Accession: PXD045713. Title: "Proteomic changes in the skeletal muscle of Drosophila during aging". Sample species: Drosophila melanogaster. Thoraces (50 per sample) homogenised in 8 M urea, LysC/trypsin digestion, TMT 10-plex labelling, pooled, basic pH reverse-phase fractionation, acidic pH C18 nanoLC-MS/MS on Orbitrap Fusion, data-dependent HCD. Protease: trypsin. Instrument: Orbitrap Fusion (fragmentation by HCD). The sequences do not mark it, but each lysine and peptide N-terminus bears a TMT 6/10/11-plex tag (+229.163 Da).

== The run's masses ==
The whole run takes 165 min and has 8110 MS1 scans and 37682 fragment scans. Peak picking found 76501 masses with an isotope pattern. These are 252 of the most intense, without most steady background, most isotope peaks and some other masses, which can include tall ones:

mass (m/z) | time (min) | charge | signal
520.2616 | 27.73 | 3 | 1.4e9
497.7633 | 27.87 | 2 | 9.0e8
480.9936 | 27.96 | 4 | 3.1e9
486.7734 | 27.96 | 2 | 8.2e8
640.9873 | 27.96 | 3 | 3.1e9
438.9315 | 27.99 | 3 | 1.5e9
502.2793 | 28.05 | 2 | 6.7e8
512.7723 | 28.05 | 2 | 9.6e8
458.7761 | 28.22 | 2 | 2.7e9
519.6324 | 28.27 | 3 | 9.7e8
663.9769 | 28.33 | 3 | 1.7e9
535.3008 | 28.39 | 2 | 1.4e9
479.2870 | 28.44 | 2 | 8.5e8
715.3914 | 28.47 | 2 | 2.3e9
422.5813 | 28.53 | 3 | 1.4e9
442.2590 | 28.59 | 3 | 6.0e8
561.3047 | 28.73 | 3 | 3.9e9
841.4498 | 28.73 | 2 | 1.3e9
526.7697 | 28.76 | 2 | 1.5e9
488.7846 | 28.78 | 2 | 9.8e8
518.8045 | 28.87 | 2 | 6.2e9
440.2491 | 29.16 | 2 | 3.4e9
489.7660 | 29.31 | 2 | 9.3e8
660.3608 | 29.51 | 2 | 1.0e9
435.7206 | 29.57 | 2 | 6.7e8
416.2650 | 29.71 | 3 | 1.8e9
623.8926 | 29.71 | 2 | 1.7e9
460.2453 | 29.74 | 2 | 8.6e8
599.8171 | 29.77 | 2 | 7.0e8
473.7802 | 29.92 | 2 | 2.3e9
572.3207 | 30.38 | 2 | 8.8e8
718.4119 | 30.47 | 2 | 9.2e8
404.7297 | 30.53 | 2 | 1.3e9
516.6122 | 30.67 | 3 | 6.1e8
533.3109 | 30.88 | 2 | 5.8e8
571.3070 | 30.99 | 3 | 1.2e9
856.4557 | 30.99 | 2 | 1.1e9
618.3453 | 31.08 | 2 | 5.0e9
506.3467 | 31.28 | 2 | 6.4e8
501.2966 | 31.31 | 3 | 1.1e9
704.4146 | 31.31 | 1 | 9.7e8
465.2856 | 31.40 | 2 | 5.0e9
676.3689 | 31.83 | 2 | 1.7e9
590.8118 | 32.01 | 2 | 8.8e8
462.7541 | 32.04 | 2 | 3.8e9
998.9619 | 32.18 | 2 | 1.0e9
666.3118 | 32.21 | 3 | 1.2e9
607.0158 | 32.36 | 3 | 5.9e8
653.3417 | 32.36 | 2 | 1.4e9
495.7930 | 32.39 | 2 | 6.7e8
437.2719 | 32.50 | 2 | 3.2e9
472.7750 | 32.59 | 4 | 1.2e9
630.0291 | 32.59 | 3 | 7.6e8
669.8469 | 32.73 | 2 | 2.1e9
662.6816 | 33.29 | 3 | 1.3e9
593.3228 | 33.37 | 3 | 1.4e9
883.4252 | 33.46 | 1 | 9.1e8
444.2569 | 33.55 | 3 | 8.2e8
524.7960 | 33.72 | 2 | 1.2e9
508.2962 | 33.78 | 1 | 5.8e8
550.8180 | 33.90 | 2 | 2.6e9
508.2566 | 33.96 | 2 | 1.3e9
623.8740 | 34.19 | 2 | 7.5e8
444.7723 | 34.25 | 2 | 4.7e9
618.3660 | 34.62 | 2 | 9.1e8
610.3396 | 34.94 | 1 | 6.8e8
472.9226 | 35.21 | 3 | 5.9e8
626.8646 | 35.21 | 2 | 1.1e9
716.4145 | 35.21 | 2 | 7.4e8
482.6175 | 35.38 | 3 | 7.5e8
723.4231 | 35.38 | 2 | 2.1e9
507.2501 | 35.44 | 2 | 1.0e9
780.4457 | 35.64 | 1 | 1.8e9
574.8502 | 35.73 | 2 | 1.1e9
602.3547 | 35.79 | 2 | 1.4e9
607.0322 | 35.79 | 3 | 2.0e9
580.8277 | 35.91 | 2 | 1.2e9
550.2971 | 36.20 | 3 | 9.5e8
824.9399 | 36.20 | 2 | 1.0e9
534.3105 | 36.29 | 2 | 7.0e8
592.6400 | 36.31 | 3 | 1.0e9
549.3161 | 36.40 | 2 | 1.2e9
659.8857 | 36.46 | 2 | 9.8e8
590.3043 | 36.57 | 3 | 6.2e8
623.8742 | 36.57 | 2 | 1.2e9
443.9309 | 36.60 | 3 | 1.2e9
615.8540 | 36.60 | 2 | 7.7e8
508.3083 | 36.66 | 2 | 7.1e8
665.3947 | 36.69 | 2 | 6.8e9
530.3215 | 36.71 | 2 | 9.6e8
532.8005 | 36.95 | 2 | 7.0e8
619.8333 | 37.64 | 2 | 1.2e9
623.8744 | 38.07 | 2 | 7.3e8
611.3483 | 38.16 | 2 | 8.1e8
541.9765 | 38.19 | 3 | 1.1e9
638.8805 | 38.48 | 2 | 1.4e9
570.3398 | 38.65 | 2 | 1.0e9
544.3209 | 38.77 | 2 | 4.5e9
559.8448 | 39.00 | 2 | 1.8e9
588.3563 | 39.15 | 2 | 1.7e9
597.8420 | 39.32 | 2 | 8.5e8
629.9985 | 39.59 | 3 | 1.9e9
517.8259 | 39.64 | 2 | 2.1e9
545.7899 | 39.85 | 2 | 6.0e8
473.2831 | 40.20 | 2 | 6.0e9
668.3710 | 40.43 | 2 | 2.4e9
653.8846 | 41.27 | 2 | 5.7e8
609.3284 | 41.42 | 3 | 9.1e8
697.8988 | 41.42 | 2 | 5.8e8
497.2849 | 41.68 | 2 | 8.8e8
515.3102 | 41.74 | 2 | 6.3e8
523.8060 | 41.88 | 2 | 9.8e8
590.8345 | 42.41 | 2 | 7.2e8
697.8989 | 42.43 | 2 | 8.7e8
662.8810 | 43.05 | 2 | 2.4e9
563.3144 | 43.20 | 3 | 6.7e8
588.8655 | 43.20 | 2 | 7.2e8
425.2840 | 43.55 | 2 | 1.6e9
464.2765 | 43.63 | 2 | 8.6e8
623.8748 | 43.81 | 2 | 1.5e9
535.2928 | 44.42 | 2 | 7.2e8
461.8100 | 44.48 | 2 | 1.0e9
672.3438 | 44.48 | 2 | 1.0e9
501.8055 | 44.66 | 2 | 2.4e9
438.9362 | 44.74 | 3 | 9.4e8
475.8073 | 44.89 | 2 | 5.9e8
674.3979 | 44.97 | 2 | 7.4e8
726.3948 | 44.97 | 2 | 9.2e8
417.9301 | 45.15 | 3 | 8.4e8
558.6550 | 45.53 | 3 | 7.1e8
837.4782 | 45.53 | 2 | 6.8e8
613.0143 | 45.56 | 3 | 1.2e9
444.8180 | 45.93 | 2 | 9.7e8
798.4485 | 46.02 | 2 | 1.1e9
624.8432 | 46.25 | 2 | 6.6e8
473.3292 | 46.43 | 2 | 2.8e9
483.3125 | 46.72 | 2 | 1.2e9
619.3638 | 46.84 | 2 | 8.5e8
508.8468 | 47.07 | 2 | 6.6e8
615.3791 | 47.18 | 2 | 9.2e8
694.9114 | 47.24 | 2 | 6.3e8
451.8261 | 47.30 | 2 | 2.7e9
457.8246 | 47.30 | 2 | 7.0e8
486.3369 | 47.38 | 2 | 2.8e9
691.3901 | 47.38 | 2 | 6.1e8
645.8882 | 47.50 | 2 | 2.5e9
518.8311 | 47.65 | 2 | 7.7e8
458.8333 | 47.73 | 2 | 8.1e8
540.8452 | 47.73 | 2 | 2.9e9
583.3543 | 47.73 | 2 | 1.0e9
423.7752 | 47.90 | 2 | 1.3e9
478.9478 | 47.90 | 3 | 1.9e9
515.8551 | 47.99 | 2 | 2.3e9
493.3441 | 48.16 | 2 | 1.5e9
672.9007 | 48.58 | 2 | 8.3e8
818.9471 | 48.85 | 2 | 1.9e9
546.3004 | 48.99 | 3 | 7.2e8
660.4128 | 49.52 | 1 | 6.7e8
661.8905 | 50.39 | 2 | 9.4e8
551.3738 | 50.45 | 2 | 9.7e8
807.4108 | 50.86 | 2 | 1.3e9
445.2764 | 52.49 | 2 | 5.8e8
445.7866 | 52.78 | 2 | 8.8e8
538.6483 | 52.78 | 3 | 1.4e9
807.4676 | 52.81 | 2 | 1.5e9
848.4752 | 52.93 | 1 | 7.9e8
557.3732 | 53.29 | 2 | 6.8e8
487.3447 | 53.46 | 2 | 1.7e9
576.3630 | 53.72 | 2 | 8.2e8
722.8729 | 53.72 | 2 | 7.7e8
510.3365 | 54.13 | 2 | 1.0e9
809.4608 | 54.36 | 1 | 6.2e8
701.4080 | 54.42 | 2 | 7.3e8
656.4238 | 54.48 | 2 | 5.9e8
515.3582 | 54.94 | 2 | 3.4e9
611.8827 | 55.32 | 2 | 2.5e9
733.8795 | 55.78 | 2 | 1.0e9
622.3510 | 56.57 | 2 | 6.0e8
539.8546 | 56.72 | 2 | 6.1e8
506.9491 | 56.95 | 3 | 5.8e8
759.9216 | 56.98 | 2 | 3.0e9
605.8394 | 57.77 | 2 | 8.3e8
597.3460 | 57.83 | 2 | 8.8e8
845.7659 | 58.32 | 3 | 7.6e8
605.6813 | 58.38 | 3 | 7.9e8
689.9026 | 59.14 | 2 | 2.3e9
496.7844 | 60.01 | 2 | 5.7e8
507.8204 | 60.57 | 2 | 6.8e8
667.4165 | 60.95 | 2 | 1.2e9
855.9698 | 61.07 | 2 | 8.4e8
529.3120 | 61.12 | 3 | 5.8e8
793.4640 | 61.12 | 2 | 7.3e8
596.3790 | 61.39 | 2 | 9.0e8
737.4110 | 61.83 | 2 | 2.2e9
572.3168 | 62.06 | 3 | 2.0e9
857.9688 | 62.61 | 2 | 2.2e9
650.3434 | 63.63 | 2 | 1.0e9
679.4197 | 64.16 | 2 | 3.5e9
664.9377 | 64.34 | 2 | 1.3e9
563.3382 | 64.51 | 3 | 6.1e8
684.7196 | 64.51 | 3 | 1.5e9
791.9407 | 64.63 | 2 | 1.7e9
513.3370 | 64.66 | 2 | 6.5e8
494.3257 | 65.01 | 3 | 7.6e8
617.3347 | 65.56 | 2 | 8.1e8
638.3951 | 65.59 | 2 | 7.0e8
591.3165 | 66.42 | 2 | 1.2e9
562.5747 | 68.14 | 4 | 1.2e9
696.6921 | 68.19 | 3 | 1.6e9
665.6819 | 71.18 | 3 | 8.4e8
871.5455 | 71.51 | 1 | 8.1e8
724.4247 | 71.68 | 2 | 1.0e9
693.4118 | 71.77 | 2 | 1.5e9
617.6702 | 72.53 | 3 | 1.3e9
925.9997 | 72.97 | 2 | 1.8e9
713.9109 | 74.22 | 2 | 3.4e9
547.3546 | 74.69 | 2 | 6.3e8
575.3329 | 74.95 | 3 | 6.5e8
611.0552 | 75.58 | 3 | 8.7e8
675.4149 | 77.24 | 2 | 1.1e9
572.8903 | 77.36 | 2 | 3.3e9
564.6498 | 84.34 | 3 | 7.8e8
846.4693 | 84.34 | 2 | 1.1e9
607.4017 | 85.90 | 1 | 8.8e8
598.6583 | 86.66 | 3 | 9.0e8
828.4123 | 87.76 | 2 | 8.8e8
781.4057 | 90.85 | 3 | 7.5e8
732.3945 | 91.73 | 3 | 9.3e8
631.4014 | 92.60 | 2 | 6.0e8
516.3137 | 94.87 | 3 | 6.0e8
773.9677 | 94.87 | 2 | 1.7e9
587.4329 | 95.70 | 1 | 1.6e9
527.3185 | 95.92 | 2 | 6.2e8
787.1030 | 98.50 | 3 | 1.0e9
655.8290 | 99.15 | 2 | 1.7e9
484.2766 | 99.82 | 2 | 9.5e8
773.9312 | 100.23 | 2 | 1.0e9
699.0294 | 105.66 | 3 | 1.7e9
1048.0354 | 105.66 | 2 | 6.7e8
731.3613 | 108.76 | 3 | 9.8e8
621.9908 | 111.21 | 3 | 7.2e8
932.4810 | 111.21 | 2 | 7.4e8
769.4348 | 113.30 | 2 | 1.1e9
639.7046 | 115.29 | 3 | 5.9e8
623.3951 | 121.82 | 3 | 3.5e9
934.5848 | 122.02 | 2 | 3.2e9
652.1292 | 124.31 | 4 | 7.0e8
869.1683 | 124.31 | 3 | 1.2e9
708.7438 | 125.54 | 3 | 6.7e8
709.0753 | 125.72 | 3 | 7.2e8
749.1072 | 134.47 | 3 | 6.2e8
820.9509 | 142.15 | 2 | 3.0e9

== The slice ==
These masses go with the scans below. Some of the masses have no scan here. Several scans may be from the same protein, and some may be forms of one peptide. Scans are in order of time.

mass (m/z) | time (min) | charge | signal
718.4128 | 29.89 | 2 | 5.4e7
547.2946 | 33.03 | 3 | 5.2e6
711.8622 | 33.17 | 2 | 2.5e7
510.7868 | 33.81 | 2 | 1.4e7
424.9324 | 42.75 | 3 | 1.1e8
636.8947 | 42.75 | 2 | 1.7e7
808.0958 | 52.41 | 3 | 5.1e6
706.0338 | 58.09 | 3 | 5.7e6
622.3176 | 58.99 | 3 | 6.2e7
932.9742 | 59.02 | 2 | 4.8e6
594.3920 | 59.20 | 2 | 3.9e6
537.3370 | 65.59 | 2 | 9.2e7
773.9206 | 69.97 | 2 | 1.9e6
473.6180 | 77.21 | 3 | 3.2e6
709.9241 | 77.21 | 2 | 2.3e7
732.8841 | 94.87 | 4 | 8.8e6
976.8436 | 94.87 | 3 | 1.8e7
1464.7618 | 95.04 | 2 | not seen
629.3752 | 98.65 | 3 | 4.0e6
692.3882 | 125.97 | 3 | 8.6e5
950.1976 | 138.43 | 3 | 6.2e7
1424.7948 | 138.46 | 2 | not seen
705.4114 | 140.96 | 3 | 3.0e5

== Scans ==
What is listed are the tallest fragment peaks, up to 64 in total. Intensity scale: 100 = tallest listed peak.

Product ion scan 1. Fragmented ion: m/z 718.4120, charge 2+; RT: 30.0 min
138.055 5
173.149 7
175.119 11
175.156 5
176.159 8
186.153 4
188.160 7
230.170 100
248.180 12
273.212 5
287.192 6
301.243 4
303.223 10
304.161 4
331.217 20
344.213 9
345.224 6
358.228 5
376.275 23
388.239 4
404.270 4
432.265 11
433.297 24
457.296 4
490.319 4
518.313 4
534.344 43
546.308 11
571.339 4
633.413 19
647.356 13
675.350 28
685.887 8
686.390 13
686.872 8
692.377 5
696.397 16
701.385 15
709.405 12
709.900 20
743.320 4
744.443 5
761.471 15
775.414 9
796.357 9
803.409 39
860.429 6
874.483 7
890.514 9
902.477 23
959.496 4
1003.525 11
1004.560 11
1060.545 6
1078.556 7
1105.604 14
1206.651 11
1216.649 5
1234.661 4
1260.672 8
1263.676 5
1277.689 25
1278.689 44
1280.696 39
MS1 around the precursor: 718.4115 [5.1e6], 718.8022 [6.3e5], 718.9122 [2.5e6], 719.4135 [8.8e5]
Ions assigned:
376.28	y1
433.30	y2
534.34	y3
633.41	y4
761.47	y5
890.51	y6
1004.56	y7
1105.60	y8
331.22	b1
432.27	b2
546.31	b3
675.35	b4
803.41	b5
902.48	b6
1003.53	b7
1060.55	b8
744.44	y5-NH3
303.22	a1
404.27	a2
518.31	a3
647.36	a4
775.41	a5
874.48	a6
709.41	prec-H2O 2+
709.90	prec-NH3 2+
230.17	tag ion
Top candidate: TTNEQVTGK 99%
Source protein: Palmitoyltransferase ZDHHC8 (Zdhhc8, Q9W345)

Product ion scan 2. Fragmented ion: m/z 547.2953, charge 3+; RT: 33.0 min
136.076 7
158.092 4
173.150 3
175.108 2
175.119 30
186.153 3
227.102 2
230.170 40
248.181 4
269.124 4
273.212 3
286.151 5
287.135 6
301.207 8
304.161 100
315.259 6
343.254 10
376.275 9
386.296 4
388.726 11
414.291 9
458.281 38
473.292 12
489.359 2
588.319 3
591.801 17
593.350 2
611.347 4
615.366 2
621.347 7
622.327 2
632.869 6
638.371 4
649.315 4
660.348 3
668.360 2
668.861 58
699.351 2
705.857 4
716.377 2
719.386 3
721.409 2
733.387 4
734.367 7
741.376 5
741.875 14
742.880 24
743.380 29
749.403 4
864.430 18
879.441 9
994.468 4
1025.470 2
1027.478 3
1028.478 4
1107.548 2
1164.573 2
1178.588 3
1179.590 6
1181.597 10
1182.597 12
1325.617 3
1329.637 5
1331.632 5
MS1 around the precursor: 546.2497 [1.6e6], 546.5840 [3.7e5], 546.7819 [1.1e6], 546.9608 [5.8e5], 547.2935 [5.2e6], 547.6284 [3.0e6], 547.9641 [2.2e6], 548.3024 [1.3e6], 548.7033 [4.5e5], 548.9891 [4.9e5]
Ions assigned:
175.12	y1
304.16	y2
388.73	y4 2+
1182.60	y7
591.80	y7 2+
649.32	y8 2+
343.25	b1
458.28	b2
621.35	b3
749.40	b4
864.43	b5
611.35	b6 2+
668.86	b7 2+
733.39	b8 2+
158.09	y1-NH3
286.15	y2-H2O
287.14	y2-NH3
660.35	b7-NH3 2+
315.26	a1
593.35	a3
721.41	a4
473.29	internal DK
588.32	internal DKD
716.38	internal QDKD
136.08	imm(Y)
230.17	tag ion
Top candidate: LDYQDKDER 99%
Source protein: Alpha-mannosidase (LManII, Q8IPB7)

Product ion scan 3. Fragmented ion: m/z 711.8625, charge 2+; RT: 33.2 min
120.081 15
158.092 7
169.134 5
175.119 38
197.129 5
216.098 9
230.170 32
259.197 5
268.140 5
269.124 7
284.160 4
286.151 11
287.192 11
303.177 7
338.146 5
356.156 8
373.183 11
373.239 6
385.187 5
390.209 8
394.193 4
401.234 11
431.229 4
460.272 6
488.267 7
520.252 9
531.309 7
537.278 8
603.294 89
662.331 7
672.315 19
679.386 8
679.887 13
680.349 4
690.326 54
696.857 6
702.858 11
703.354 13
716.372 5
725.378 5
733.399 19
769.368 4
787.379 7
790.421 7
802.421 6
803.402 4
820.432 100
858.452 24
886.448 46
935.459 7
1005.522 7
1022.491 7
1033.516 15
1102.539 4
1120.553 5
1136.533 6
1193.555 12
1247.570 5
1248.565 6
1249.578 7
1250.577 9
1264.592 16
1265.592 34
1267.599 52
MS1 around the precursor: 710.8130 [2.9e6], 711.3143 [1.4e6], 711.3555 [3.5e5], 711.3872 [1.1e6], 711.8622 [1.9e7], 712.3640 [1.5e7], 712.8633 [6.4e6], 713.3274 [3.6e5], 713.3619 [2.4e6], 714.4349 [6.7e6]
Ions assigned:
175.12	y1
303.18	y2
390.21	y3
537.28	y4
733.40	y6
820.43	y7
935.46	y8
1022.49	y9
1136.53	y10
287.19	b1
401.23	b2
488.27	b3
603.29	b4
690.33	b5
787.38	b6
886.45	b7
1033.52	b8
1120.55	b9
158.09	y1-NH3
286.15	y2-NH3
373.18	y3-NH3
520.25	y4-NH3
716.37	y6-NH3
802.42	y7-H2O
803.40	y7-NH3
672.32	b5-H2O
769.37	b6-H2O
1102.54	b9-H2O
259.20	a1
373.24	a2
460.27	a3
662.33	a5
858.45	a7
1005.52	a8
702.86	prec-H2O 2+
703.35	prec-NH3 2+
169.13	internal PV-CO
197.13	internal PV
216.10	internal SQ
284.16	internal SPV
431.23	internal SPVF
120.08	imm(F)
230.17	tag ion
Top candidate: GNSDSPVFSQR 99%
Source protein: FI04003p (CG1371-RA, B9EQR0)

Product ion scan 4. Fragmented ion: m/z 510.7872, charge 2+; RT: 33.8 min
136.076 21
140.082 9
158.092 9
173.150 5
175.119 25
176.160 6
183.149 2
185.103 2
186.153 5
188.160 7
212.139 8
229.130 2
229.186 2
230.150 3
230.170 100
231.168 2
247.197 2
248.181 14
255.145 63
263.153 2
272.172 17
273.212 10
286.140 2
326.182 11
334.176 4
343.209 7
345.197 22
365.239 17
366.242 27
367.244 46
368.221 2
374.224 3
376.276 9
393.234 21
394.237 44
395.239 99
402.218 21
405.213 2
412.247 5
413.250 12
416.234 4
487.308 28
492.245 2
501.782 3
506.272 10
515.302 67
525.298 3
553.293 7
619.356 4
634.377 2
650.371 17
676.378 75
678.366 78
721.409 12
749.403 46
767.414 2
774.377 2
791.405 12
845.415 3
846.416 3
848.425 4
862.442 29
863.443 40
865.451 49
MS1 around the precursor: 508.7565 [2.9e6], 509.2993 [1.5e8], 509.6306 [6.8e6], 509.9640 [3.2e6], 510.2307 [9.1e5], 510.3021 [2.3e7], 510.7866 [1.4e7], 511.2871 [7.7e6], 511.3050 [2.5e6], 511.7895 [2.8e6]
Ions assigned:
175.12	y1
272.17	y2
343.21	y3
506.27	y4
619.36	y5
676.38	y6
345.20	b1
402.22	b2
515.30	b3
678.37	b4
749.40	b5
158.09	y1-NH3
255.15	y2-NH3
326.18	y3-NH3
374.22	a2
487.31	a3
650.37	a4
721.41	a5
501.78	prec-H2O 2+
334.18	internal GIY
405.21	internal GIYA
136.08	imm(Y)
230.17	tag ion
Top candidate: DGIYAPR 99%
Source protein: Reticulocalbin-3 (CG9112, Q7K1W8)

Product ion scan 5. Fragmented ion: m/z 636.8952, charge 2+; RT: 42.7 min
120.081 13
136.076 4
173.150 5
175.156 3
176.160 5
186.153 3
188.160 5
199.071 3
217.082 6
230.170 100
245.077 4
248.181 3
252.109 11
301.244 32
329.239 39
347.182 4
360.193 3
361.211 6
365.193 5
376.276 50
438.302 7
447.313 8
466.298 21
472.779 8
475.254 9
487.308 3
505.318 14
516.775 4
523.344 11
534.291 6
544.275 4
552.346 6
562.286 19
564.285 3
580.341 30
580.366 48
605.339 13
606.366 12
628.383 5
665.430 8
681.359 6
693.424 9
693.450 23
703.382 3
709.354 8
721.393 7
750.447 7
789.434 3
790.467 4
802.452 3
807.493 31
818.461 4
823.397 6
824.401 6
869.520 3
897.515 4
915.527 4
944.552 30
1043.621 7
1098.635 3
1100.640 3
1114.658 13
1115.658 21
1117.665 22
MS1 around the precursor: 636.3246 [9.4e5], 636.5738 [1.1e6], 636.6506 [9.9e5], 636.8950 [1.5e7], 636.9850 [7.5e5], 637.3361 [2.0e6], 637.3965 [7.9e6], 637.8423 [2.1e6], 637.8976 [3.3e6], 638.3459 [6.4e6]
Ions assigned:
376.28	y1
523.34	y2
580.37	y3
693.45	y4
807.49	y5
944.55	y6
472.78	y6 2+
329.24	b1
466.30	b2
580.34	b3
693.42	b4
750.45	b5
897.52	b6
790.47	y5-NH3
301.24	a1
438.30	a2
552.35	a3
665.43	a4
869.52	a6
628.38	prec-NH3 2+
252.11	internal HN
365.19	internal HNI
120.08	imm(F)
230.17	tag ion
Top candidate: VHNIGFK 99%
Source protein: Large ribosomal subunit protein eL31 (RpL31, Q9V597)

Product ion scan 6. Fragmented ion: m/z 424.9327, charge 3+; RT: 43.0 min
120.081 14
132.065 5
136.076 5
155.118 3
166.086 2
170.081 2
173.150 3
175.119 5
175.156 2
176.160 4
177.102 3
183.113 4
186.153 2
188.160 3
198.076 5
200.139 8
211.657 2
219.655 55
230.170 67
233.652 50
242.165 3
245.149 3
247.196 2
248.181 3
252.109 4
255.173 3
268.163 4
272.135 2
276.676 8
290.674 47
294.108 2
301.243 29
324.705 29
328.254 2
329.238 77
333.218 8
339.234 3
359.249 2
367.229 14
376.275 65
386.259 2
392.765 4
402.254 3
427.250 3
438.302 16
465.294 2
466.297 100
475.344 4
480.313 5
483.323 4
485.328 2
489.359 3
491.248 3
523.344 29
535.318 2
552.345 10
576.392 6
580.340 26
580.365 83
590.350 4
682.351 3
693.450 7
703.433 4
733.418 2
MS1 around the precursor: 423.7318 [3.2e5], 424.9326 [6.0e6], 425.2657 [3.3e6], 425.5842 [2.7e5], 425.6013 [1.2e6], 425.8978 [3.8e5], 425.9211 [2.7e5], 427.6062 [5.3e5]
Same neutral mass as scan 5, at another charge and at about the same time. Recurring here: scan 5's b1, b2, b3, y1, y2, y3 and y4.
Ions assigned:
376.28	y1
523.34	y2
580.37	y3
693.45	y4
329.24	b1
466.30	b2
233.65	b2 2+
580.34	b3
290.67	b3 2+
359.25	y1-NH3
733.42	b5-NH3
301.24	a1
438.30	a2
552.35	a3
252.11	internal HN
120.08	imm(F)
230.17	tag ion
Top candidate: VHNIGFK 99%
Source protein: Large ribosomal subunit protein eL31 (RpL31, Q9V597)

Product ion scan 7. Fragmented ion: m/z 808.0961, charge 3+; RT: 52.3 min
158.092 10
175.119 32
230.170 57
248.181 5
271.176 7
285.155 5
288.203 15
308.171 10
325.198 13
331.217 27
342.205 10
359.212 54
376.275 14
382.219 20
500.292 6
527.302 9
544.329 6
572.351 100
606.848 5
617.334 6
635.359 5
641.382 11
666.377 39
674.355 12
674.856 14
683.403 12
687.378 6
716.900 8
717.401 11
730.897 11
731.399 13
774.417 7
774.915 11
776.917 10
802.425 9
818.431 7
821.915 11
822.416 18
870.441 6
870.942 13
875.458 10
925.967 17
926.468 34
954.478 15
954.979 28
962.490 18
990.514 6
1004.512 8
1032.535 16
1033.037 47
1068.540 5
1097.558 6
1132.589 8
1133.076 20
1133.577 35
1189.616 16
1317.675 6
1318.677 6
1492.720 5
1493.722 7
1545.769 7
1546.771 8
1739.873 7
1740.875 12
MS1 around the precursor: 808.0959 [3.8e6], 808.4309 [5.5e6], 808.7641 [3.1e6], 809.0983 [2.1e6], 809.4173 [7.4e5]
Ions assigned:
175.12	y1
288.20	y2
572.35	y5
687.38	y6
875.46	y8
962.49	y9
1132.59	y11
1189.62	y12
1317.68	y13
1545.77	y15
821.92	y16 2+
1739.87	y17
870.44	y17 2+
1032.54	y20 2+
359.21	b1
527.30	b3
683.40	b4
342.21	b4 2+
617.33	b9 2+
674.36	b11 2+
730.90	b12 2+
774.42	b13 2+
925.97	b16 2+
954.48	b17 2+
158.09	y1-NH3
271.18	y2-NH3
666.38	b4-NH3
382.22	b5-NH3 2+
331.22	a1
802.43	prec-NH3 3+
285.16	internal GVQ
325.20	internal PAR
230.17	tag ion
674.86	b11 2+ isotope
731.40	b12 2+ isotope
774.92	b13 2+ isotope
822.42	y16 2+ isotope
926.47	b16 2+ isotope
954.98	b17 2+ isotope
1318.68	y13 isotope
1546.77	y15 isotope
1740.88	y17 isotope
Top candidate: EPARPPPMQGGLSSTDGVQLR 99%
Source protein: RE12101p (WASp, Q9VAT0)

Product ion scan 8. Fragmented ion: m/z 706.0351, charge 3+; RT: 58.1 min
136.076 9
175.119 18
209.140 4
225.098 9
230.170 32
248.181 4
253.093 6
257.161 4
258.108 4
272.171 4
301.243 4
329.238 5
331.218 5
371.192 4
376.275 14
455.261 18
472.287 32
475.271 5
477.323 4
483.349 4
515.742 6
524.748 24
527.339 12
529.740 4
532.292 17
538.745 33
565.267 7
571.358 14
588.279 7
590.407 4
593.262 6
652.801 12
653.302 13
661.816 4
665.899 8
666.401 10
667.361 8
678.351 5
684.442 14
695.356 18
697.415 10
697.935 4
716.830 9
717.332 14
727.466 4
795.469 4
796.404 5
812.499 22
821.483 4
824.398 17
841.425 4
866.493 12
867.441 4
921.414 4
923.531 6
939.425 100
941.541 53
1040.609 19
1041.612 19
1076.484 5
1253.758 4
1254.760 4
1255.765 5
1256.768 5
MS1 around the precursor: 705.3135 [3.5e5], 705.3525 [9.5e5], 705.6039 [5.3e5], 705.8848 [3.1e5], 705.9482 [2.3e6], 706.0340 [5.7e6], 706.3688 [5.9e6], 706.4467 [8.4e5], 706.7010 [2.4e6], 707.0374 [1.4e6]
Ions assigned:
175.12	y1
472.29	y4
571.36	y5
684.44	y6
812.50	y7
941.54	y8
1040.61	y9
331.22	b1
475.27	b3
532.29	b4
695.36	b5
824.40	b6
939.43	b7
1076.48	b8
538.75	b8 2+
588.28	b9 2+
652.80	b10 2+
716.83	b11 2+
257.16	y2-NH3
455.26	y4-NH3
795.47	y7-NH3
923.53	y8-H2O
921.41	b7-H2O
529.74	b8-H2O 2+
667.36	a5
796.40	a6
225.10	internal DH-CO
253.09	internal DH
258.11	internal EQ
371.19	internal EQL
136.08	imm(Y)
230.17	tag ion
653.30	b10 2+ isotope
717.33	b11 2+ isotope
1041.61	y9 isotope
Top candidate: TGSGYEDHVEQLVPTVR 99%
Source protein: ATP-dependent RNA helicase Ddx1 (Ddx1, Q9VNV3)

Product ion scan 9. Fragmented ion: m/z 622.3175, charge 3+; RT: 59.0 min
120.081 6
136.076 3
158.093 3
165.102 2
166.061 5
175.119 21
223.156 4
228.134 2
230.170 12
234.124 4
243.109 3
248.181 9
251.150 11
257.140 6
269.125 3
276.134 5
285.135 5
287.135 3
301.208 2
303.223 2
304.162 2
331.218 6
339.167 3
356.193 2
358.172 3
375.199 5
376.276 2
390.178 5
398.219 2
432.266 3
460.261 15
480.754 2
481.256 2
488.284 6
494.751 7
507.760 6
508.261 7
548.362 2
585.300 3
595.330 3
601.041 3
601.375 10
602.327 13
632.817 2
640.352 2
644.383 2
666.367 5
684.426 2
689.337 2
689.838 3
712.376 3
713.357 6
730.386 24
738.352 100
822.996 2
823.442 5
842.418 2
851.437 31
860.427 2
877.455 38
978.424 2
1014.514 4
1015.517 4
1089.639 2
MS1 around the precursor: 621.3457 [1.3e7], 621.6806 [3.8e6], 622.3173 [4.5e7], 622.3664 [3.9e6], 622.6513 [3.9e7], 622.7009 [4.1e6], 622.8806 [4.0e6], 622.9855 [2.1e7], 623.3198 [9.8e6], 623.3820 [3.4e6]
Ions assigned:
175.12	y1
304.16	y2
375.20	y3
488.28	y4
602.33	y5
730.39	y6
877.46	y7
1014.51	y8
507.76	y8 2+
331.22	b1
460.26	b2
738.35	b4
851.44	b5
494.75	b6 2+
689.34	b9 2+
158.09	y1-NH3
287.14	y2-NH3
358.17	y3-NH3
585.30	y5-NH3
712.38	y6-H2O
713.36	y6-NH3
860.43	y7-NH3
303.22	a1
432.27	a2
595.33	a3
823.44	a5
223.16	internal LH-CO
228.13	internal NL
243.11	internal QN
251.15	internal LH
257.14	internal HF-CO
276.13	internal FQ
285.14	internal HF
356.19	internal QNL
390.18	internal FQN
398.22	internal LHF
120.08	imm(F)
136.08	imm(Y)
230.17	tag ion
508.26	y8 2+ isotope
1015.52	y8 isotope
Top candidate: TEYDLHFQNLAER 99%
Source protein: Endophilin B, isoform A (EndoB, Q8SYD9)

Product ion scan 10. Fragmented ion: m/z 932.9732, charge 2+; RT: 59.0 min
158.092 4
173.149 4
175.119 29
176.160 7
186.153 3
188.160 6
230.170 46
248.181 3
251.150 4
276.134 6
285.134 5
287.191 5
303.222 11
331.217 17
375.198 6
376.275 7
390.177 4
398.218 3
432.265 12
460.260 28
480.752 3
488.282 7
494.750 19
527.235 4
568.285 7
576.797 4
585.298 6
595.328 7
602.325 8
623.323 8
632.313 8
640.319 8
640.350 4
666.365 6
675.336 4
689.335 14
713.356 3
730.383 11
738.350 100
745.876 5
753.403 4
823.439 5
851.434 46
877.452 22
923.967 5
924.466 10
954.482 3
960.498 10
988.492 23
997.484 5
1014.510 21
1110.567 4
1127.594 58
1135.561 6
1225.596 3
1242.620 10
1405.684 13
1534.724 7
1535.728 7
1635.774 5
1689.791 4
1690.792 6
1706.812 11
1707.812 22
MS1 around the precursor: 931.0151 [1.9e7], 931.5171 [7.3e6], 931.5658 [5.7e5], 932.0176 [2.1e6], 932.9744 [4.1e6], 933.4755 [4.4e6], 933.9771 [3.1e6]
Same neutral mass as scan 9, at another charge and at about the same time. Recurring here: that scan's b9 2+, y1, y3, y4, y5, y6, y7 and y8.
Ions assigned:
175.12	y1
375.20	y3
488.28	y4
602.33	y5
730.38	y6
877.45	y7
1014.51	y8
1127.59	y9
1242.62	y10
1405.68	y11
1534.72	y12
331.22	b1
460.26	b2
623.32	b3
738.35	b4
851.43	b5
988.49	b6
494.75	b6 2+
1135.56	b7
568.29	b7 2+
632.31	b8 2+
689.34	b9 2+
745.88	b10 2+
158.09	y1-NH3
585.30	y5-NH3
713.36	y6-NH3
997.48	y8-NH3
1110.57	y9-NH3
1225.60	y10-NH3
303.22	a1
432.27	a2
595.33	a3
823.44	a5
960.50	a6
923.97	prec-H2O 2+
924.47	prec-NH3 2+
251.15	internal LH
276.13	internal FQ
285.13	internal HF
390.18	internal FQN
398.22	internal LHF
527.24	internal HFQN
230.17	tag ion
1535.73	y12 isotope
Top candidate: TEYDLHFQNLAER 99%
Source protein: Endophilin B, isoform A (EndoB, Q8SYD9)

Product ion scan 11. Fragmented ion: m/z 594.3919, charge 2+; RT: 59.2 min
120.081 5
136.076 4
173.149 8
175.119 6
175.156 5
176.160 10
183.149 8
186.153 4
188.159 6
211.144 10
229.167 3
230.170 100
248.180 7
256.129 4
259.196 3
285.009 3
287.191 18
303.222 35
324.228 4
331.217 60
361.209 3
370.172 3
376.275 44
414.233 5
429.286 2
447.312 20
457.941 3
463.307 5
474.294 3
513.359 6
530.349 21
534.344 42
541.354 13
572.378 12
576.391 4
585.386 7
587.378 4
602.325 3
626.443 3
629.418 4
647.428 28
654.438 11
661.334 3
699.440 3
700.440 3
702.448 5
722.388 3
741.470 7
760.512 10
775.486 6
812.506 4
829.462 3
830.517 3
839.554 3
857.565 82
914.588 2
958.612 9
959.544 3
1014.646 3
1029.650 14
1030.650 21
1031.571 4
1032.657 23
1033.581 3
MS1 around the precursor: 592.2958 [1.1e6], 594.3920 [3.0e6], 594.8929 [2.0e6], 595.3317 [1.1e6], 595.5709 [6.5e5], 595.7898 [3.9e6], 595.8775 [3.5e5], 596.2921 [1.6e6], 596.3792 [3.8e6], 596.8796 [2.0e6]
Ions assigned:
376.28	y1
447.31	y2
534.34	y3
647.43	y4
760.51	y5
857.57	y6
429.29	y6 2+
331.22	b1
541.35	b3
654.44	b4
741.47	b5
812.51	b6
629.42	y4-H2O
839.55	y6-H2O
303.22	a1
513.36	a3
626.44	a4
585.39	prec-H2O 2+
183.15	internal PL-CO
211.14	internal PL
324.23	internal PLL
230.17	tag ion
Top candidate: TPLLSAK 99%
Source protein: Protein CLEC16A homolog (ema, Q9VEV4)

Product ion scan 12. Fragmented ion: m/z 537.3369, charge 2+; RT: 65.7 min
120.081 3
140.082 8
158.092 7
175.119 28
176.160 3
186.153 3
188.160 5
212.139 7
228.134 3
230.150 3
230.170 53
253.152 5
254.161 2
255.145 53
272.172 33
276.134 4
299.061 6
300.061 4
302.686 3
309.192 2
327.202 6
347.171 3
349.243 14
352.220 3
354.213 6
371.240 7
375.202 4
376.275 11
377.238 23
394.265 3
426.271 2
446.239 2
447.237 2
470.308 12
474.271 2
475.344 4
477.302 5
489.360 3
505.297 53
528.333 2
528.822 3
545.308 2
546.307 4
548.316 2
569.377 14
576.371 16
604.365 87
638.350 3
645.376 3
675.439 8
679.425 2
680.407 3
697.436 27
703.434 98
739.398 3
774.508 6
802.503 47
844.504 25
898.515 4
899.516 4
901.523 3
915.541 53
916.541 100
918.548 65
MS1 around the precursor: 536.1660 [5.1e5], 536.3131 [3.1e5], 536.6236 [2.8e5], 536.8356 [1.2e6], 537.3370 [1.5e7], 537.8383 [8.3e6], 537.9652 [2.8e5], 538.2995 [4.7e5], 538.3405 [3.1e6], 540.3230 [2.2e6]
Ions assigned:
175.12	y1
272.17	y2
371.24	y3
470.31	y4
569.38	y5
697.44	y6
377.24	b1
505.30	b2
604.37	b3
703.43	b4
802.50	b5
158.09	y1-NH3
254.16	y2-H2O
255.15	y2-NH3
354.21	y3-NH3
680.41	y6-NH3
349.24	a1
477.30	a2
576.37	a3
675.44	a4
774.51	a5
528.33	prec-H2O 2+
528.82	prec-NH3 2+
228.13	internal QV
327.20	internal QVV
426.27	internal QVVV
120.08	imm(F)
230.17	tag ion
Top candidate: FQVVVPR 99%
Source protein: asparagine--tRNA ligase (AsnRS-m, Q7JZR5)

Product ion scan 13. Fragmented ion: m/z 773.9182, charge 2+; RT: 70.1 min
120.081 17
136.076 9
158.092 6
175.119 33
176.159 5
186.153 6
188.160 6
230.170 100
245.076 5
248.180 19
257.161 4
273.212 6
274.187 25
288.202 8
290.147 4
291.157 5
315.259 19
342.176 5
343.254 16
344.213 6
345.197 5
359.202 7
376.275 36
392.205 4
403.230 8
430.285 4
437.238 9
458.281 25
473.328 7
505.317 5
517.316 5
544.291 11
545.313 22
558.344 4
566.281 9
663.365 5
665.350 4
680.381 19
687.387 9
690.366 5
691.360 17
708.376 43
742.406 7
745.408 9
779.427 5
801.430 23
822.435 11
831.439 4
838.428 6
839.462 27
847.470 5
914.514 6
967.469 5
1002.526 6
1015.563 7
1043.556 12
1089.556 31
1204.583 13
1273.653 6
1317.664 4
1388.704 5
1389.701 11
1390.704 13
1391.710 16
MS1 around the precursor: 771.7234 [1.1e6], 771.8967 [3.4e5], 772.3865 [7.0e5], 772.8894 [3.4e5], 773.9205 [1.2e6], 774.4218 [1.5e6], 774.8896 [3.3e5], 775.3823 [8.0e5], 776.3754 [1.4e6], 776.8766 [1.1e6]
Ions assigned:
175.12	y1
274.19	y2
403.23	y3
742.41	y6
839.46	y7
1002.53	y8
1089.56	y9
1204.58	y10
343.25	b1
458.28	b2
545.31	b3
708.38	b4
1015.56	b7
1273.65	b9
158.09	y1-NH3
257.16	y2-NH3
822.44	y7-NH3
690.37	b4-H2O
315.26	a1
430.29	a2
517.32	a3
680.38	a4
437.24	internal PPLE
566.28	internal PPLEE
665.35	internal PPLEEV
136.08	imm(Y)
230.17	tag ion
Top candidate: IDSYPPLEEVR 99%
Source protein: Klingon (klg, Q9VCT4)

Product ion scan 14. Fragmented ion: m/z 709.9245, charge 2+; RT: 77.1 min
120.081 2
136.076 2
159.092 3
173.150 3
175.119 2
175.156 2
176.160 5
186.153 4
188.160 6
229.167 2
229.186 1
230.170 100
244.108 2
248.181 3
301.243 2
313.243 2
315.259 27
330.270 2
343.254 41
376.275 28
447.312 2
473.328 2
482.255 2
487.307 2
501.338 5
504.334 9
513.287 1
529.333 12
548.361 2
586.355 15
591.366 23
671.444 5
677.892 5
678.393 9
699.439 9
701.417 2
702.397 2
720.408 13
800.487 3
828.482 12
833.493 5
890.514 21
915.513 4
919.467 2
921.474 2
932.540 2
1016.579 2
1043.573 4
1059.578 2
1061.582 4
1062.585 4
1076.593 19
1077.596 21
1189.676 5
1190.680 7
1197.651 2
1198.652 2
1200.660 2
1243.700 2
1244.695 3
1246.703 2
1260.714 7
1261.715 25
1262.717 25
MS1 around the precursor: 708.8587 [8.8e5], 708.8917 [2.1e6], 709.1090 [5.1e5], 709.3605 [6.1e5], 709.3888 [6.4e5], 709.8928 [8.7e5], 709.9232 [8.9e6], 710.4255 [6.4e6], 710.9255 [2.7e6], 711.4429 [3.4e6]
Ions assigned:
376.28	y1
504.33	y2
591.37	y3
720.41	y4
833.49	y5
890.51	y6
1076.59	y7
343.25	b1
529.33	b2
586.36	b3
699.44	b4
828.48	b5
915.51	b6
1043.57	b7
487.31	y2-NH3
702.40	y4-H2O
315.26	a1
501.34	a2
671.44	a4
800.49	a5
701.42	prec-NH3 2+
244.11	internal WG
159.09	imm(W)
230.17	tag ion
1077.60	y7 isotope
Top candidate: LWGLESQK 99%
Source protein: SUMO-activating enzyme subunit 1 (CG12276, A0ANV7)

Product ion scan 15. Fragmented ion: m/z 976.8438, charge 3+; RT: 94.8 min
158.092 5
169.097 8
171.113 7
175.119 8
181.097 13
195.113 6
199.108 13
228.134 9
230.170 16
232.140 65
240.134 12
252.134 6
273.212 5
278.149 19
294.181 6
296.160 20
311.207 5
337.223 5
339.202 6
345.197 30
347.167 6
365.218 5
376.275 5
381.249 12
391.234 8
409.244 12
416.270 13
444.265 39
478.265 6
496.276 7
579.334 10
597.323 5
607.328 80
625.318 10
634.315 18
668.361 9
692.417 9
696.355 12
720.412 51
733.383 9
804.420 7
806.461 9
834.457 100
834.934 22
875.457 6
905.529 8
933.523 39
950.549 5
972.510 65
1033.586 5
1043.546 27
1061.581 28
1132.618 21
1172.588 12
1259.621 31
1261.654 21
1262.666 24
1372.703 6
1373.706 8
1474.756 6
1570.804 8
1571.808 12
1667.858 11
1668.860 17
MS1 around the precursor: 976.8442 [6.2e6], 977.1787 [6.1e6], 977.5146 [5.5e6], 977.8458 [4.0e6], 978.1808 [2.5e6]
Ions assigned:
175.12	y1
232.14	y2
347.17	y3
634.32	y6
733.38	y7
804.42	y8
875.46	y9
972.51	y10
1043.55	y11
1172.59	y12
1259.62	y13
1372.70	y14
1570.80	y16
1667.86	y17
345.20	b1
444.27	b2
607.33	b3
720.41	b4
834.46	b5
933.52	b6
1061.58	b7
1132.62	b8
1261.65	b9
158.09	y1-NH3
416.27	a2
579.33	a3
692.42	a4
806.46	a5
905.53	a6
1033.59	a7
169.10	internal AP
171.11	internal AV
181.10	internal PT-H2O
195.11	internal PP
199.11	internal PT
228.13	internal LN
240.13	internal APA
278.15	internal PPT-H2O
296.16	internal PPT
339.20	internal PAAV
409.24	internal PPTI
496.28	internal PPTIS
625.32	internal PPTISE
230.17	tag ion
1262.67	b9 isotope
1373.71	y14 isotope
1571.81	y16 isotope
1668.86	y17 isotope
Top candidate: DVYLNVQAEPPTISEAPAAVSTVDGR 99%
Source protein: Neuroglian (Nrg, P20241)

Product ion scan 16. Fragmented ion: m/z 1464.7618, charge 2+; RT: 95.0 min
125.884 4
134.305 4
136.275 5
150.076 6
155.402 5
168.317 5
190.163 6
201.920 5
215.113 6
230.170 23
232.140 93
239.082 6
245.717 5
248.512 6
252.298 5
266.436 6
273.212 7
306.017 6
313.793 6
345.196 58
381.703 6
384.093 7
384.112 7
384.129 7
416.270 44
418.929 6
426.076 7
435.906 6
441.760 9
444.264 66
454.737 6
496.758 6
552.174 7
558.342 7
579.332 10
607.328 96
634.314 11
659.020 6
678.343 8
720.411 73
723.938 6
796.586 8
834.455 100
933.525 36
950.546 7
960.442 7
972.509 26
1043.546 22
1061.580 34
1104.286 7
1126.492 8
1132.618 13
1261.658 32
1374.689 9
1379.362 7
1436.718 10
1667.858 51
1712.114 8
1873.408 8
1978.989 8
The same neutral mass as scan 15, at another charge and at about the same time. Shared peaks include scan 15's b7, b8, b9, y2, y6, y10, y11 and y17.
Ions assigned:
232.14	y2
634.31	y6
972.51	y10
1043.55	y11
1667.86	y17
345.20	b1
444.26	b2
607.33	b3
720.41	b4
834.46	b5
933.53	b6
1061.58	b7
1132.62	b8
1261.66	b9
215.11	y2-NH3
678.34	y14-NH3 2+
416.27	a2
579.33	a3
230.17	tag ion
Top candidate: DVYLNVQAEPPTISEAPAAVSTVDGR 99%
Source protein: Neuroglian (Nrg, P20241)

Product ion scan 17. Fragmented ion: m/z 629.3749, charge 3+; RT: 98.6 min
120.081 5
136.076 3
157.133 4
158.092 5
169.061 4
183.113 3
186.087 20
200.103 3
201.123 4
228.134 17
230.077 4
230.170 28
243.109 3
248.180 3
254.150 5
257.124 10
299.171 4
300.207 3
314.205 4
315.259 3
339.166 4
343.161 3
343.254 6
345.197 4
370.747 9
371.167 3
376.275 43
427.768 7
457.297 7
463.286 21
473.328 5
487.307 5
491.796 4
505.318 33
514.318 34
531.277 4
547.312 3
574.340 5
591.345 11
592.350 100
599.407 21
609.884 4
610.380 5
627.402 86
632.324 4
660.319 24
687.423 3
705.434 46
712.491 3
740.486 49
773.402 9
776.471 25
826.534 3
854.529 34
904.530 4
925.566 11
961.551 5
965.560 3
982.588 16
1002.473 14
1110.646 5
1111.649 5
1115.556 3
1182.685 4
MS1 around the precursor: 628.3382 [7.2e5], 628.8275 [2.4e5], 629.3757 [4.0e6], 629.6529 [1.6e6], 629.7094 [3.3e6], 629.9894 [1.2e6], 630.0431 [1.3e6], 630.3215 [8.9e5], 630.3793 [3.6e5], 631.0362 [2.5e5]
Ions assigned:
376.28	y1
505.32	y2
592.35	y3
705.43	y4
776.47	y5
904.53	y6
961.55	y7
343.25	b1
457.30	b2
514.32	b3
627.40	b4
740.49	b5
854.53	b6
925.57	b7
982.59	b8
1110.65	b9
487.31	y2-H2O
574.34	y3-H2O
687.42	y4-H2O
610.38	b4-NH3
965.56	b8-NH3
315.26	a1
599.41	a4
712.49	a5
826.53	a6
158.09	internal NA-CO
183.11	internal LS-H2O
186.09	internal NA
200.10	internal QA
201.12	internal LS
228.13	internal LN
243.11	internal NAG
257.12	internal AGQ
299.17	internal LNA
371.17	internal NAGQ
230.17	tag ion
1111.65	b9 isotope
Top candidate: LNGILNAGQALSEK 99%
Source protein: Post-GPI attachment to proteins factor 2-like (CG7990, Q9VWK6)

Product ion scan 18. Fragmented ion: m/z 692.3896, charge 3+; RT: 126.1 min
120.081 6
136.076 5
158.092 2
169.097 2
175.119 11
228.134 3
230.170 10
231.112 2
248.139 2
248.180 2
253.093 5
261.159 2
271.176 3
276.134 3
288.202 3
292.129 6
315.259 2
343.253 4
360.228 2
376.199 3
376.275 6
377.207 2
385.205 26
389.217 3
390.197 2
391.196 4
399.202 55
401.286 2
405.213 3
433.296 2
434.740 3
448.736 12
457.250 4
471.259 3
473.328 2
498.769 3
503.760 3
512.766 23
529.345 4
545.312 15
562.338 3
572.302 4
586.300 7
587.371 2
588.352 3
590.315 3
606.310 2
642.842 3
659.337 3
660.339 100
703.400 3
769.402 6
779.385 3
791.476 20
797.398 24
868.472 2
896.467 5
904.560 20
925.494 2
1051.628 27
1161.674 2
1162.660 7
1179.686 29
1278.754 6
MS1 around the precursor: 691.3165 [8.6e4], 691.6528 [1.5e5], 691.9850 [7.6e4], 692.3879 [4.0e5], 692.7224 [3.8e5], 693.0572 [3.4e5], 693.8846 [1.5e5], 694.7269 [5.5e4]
Ions assigned:
175.12	y1
288.20	y2
401.29	y3
529.35	y4
791.48	y6
904.56	y7
1051.63	y8
1179.69	y9
1278.75	y10
343.25	b1
545.31	b3
660.34	b4
797.40	b5
399.20	b5 2+
896.47	b6
448.74	b6 2+
512.77	b7 2+
586.30	b8 2+
642.84	b9 2+
158.09	y1-NH3
271.18	y2-NH3
1162.66	y9-NH3
779.39	b5-H2O
390.20	b5-H2O 2+
503.76	b7-H2O 2+
315.26	a1
769.40	a5
868.47	a6
228.13	internal VQ
248.14	internal QF-CO
253.09	internal DH
261.16	internal FL
276.13	internal QF
292.13	internal YQ
360.23	internal FLV
389.22	internal QFL
391.20	internal VYQ
405.21	internal YQI
120.08	imm(F)
136.08	imm(Y)
230.17	tag ion
Top candidate: LSDDHVQFLVYQILR 99%
Source protein: Mitogen-activated protein kinase p38a (p38a, O62618) (or a close relative)

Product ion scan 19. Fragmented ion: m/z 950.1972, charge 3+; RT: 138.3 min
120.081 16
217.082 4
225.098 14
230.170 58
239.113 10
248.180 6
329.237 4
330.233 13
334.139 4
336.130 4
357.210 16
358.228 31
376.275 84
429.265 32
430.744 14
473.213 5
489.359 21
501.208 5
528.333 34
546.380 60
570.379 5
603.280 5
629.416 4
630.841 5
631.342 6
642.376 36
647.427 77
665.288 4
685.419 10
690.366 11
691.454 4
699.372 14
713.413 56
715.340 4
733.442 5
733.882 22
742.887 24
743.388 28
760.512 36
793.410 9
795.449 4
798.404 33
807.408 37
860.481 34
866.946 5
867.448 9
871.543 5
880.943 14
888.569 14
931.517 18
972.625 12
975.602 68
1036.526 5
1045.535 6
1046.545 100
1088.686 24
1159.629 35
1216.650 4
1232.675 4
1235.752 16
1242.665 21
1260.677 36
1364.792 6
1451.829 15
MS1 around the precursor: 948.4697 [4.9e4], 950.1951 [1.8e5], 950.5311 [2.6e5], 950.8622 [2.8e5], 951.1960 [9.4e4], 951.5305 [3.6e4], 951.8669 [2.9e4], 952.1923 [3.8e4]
Ions assigned:
376.28	y1
489.36	y2
546.38	y3
647.43	y4
760.51	y5
888.57	y6
975.60	y7
1088.69	y8
1235.75	y9
1364.79	y10
1451.83	y11
358.23	b1
429.27	b2
528.33	b3
642.38	b4
713.41	b5
860.48	b6
931.52	b7
1046.55	b8
1159.63	b9
1260.68	b10
699.37	b11 2+
742.89	b12 2+
807.41	b13 2+
880.94	b14 2+
629.42	y4-H2O
871.54	y6-NH3
1242.67	b10-H2O
690.37	b11-H2O 2+
733.88	b12-H2O 2+
798.40	b13-H2O 2+
330.23	a1
685.42	a5
1232.68	a10
217.08	internal SE
225.10	internal HS
239.11	internal TH
334.14	internal FAD
501.21	internal HSEF
120.08	imm(F)
230.17	tag ion
743.39	b12 2+ isotope
Top candidate: QAVNAFADLTHSEFLSQLTGLK 90%
Source protein: RH39096p (CtsK2, A1ZAU4)

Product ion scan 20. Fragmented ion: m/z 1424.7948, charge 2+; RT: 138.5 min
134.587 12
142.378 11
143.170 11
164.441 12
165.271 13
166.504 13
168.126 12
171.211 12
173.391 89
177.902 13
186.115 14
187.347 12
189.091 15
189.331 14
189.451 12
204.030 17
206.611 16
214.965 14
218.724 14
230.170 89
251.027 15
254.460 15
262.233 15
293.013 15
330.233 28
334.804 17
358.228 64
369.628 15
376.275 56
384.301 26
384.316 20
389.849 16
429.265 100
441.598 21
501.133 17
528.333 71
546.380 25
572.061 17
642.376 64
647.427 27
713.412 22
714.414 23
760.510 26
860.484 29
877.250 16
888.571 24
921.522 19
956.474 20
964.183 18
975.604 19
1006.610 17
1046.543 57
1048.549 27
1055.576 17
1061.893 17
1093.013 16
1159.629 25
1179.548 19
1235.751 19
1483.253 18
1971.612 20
The same neutral mass as scan 19, in a different charge state and at about the same time. Recurring here: that scan's b9, y1, y3, y4, y5, y6, y7 and y9.
Ions assigned:
376.28	y1
546.38	y3
647.43	y4
760.51	y5
888.57	y6
975.60	y7
1235.75	y9
358.23	b1
429.27	b2
528.33	b3
642.38	b4
713.41	b5
860.48	b6
1046.54	b8
1159.63	b9
330.23	a1
230.17	tag ion
Top candidate: QAVNAFADLTHSEFLSQLTGLK 90%
Source protein: RH39096p (CtsK2, A1ZAU4)

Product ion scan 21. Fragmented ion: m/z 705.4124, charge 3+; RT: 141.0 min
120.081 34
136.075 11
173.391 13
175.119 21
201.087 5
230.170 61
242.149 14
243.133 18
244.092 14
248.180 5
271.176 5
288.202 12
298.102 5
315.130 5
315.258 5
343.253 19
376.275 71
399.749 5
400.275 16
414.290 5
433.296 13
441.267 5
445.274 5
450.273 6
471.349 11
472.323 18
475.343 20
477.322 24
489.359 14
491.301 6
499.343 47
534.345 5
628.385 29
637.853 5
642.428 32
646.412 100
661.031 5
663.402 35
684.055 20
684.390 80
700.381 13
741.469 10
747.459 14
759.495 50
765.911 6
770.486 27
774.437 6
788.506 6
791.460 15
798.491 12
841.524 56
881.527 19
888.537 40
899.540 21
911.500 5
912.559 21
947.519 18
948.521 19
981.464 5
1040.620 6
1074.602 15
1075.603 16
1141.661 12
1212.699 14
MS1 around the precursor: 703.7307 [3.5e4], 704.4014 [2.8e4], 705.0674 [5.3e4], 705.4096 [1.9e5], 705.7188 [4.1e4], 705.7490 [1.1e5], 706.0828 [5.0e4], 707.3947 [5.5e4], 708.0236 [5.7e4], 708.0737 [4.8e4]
Ions assigned:
175.12	y1
288.20	y2
472.32	y4
642.43	y6
770.49	y7
841.52	y8
912.56	y9
1040.62	y10
343.25	b1
400.28	b2
499.34	b3
646.41	b4
759.50	b5
888.54	b6
1074.60	b8
271.18	y2-NH3
315.26	a1
471.35	a3
201.09	internal EA
242.15	internal GLA
243.13	internal LE
244.09	internal DQ
315.13	internal ADQ
120.08	imm(F)
230.17	tag ion
1075.60	b8 isotope
Top candidate: LGVFLEADQAAQGLAILR 99%
Source protein: Ectopic P granules protein 5 homolog (Epg5, Q9VE34)

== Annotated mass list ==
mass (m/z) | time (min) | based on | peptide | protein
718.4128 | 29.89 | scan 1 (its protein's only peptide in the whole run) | TTNEQVTGK | Zdhhc8 (rests on one peptide)
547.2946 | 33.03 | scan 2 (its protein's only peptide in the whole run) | LDYQDKDER | LManII (rests on one peptide)
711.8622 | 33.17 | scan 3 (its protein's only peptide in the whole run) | GNSDSPVFSQR | FI04003p (B9EQR0) (rests on one peptide)
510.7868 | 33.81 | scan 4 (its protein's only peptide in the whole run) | DGIYAPR | Reticulocalbin-3 (Q7K1W8) (rests on one peptide)
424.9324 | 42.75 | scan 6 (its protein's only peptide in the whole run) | VHNIGFK | RpL31 (rests on one peptide)
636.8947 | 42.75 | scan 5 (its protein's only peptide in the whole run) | VHNIGFK | RpL31 (rests on one peptide)
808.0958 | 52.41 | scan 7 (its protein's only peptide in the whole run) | EPARPPPMQGGLSSTDGVQLR | WASp (rests on one peptide)
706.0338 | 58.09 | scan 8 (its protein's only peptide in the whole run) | TGSGYEDHVEQLVPTVR | Ddx1 (rests on one peptide)
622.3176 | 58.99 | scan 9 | TEYDLHFQNLAER | EndoB
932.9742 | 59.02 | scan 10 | TEYDLHFQNLAER | EndoB
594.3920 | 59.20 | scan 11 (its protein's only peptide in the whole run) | TPLLSAK | ema (rests on one peptide)
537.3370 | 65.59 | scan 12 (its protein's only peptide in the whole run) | FQVVVPR | AsnRS-m (rests on one peptide)
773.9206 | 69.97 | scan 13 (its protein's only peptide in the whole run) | IDSYPPLEEVR | klg (rests on one peptide)
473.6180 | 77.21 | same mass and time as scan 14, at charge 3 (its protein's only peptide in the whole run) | LWGLESQK | SUMO-activating enzyme subunit 1 (A0ANV7) (rests on one peptide)
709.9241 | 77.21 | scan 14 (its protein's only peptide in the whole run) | LWGLESQK | SUMO-activating enzyme subunit 1 (A0ANV7) (rests on one peptide)
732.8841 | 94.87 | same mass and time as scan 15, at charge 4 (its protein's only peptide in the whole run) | DVYLNVQAEPPTISEAPAAVSTVDGR | Nrg (rests on one peptide)
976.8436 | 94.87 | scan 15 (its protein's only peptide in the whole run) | DVYLNVQAEPPTISEAPAAVSTVDGR | Nrg (rests on one peptide)
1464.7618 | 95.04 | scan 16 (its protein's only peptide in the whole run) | DVYLNVQAEPPTISEAPAAVSTVDGR | Nrg (rests on one peptide)
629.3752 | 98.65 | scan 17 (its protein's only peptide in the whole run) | LNGILNAGQALSEK | CG7990 (rests on one peptide)
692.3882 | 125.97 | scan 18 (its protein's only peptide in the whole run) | LSDDHVQFLVYQILR | p38a (or a close relative) (rests on one peptide)
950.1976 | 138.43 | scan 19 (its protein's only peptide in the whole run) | QAVNAFADLTHSEFLSQLTGLK | CtsK2 (rests on one peptide)
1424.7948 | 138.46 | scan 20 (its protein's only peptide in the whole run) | QAVNAFADLTHSEFLSQLTGLK | CtsK2 (rests on one peptide)
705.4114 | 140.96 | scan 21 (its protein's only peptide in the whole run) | LGVFLEADQAAQGLAILR | Epg5 (rests on one peptide)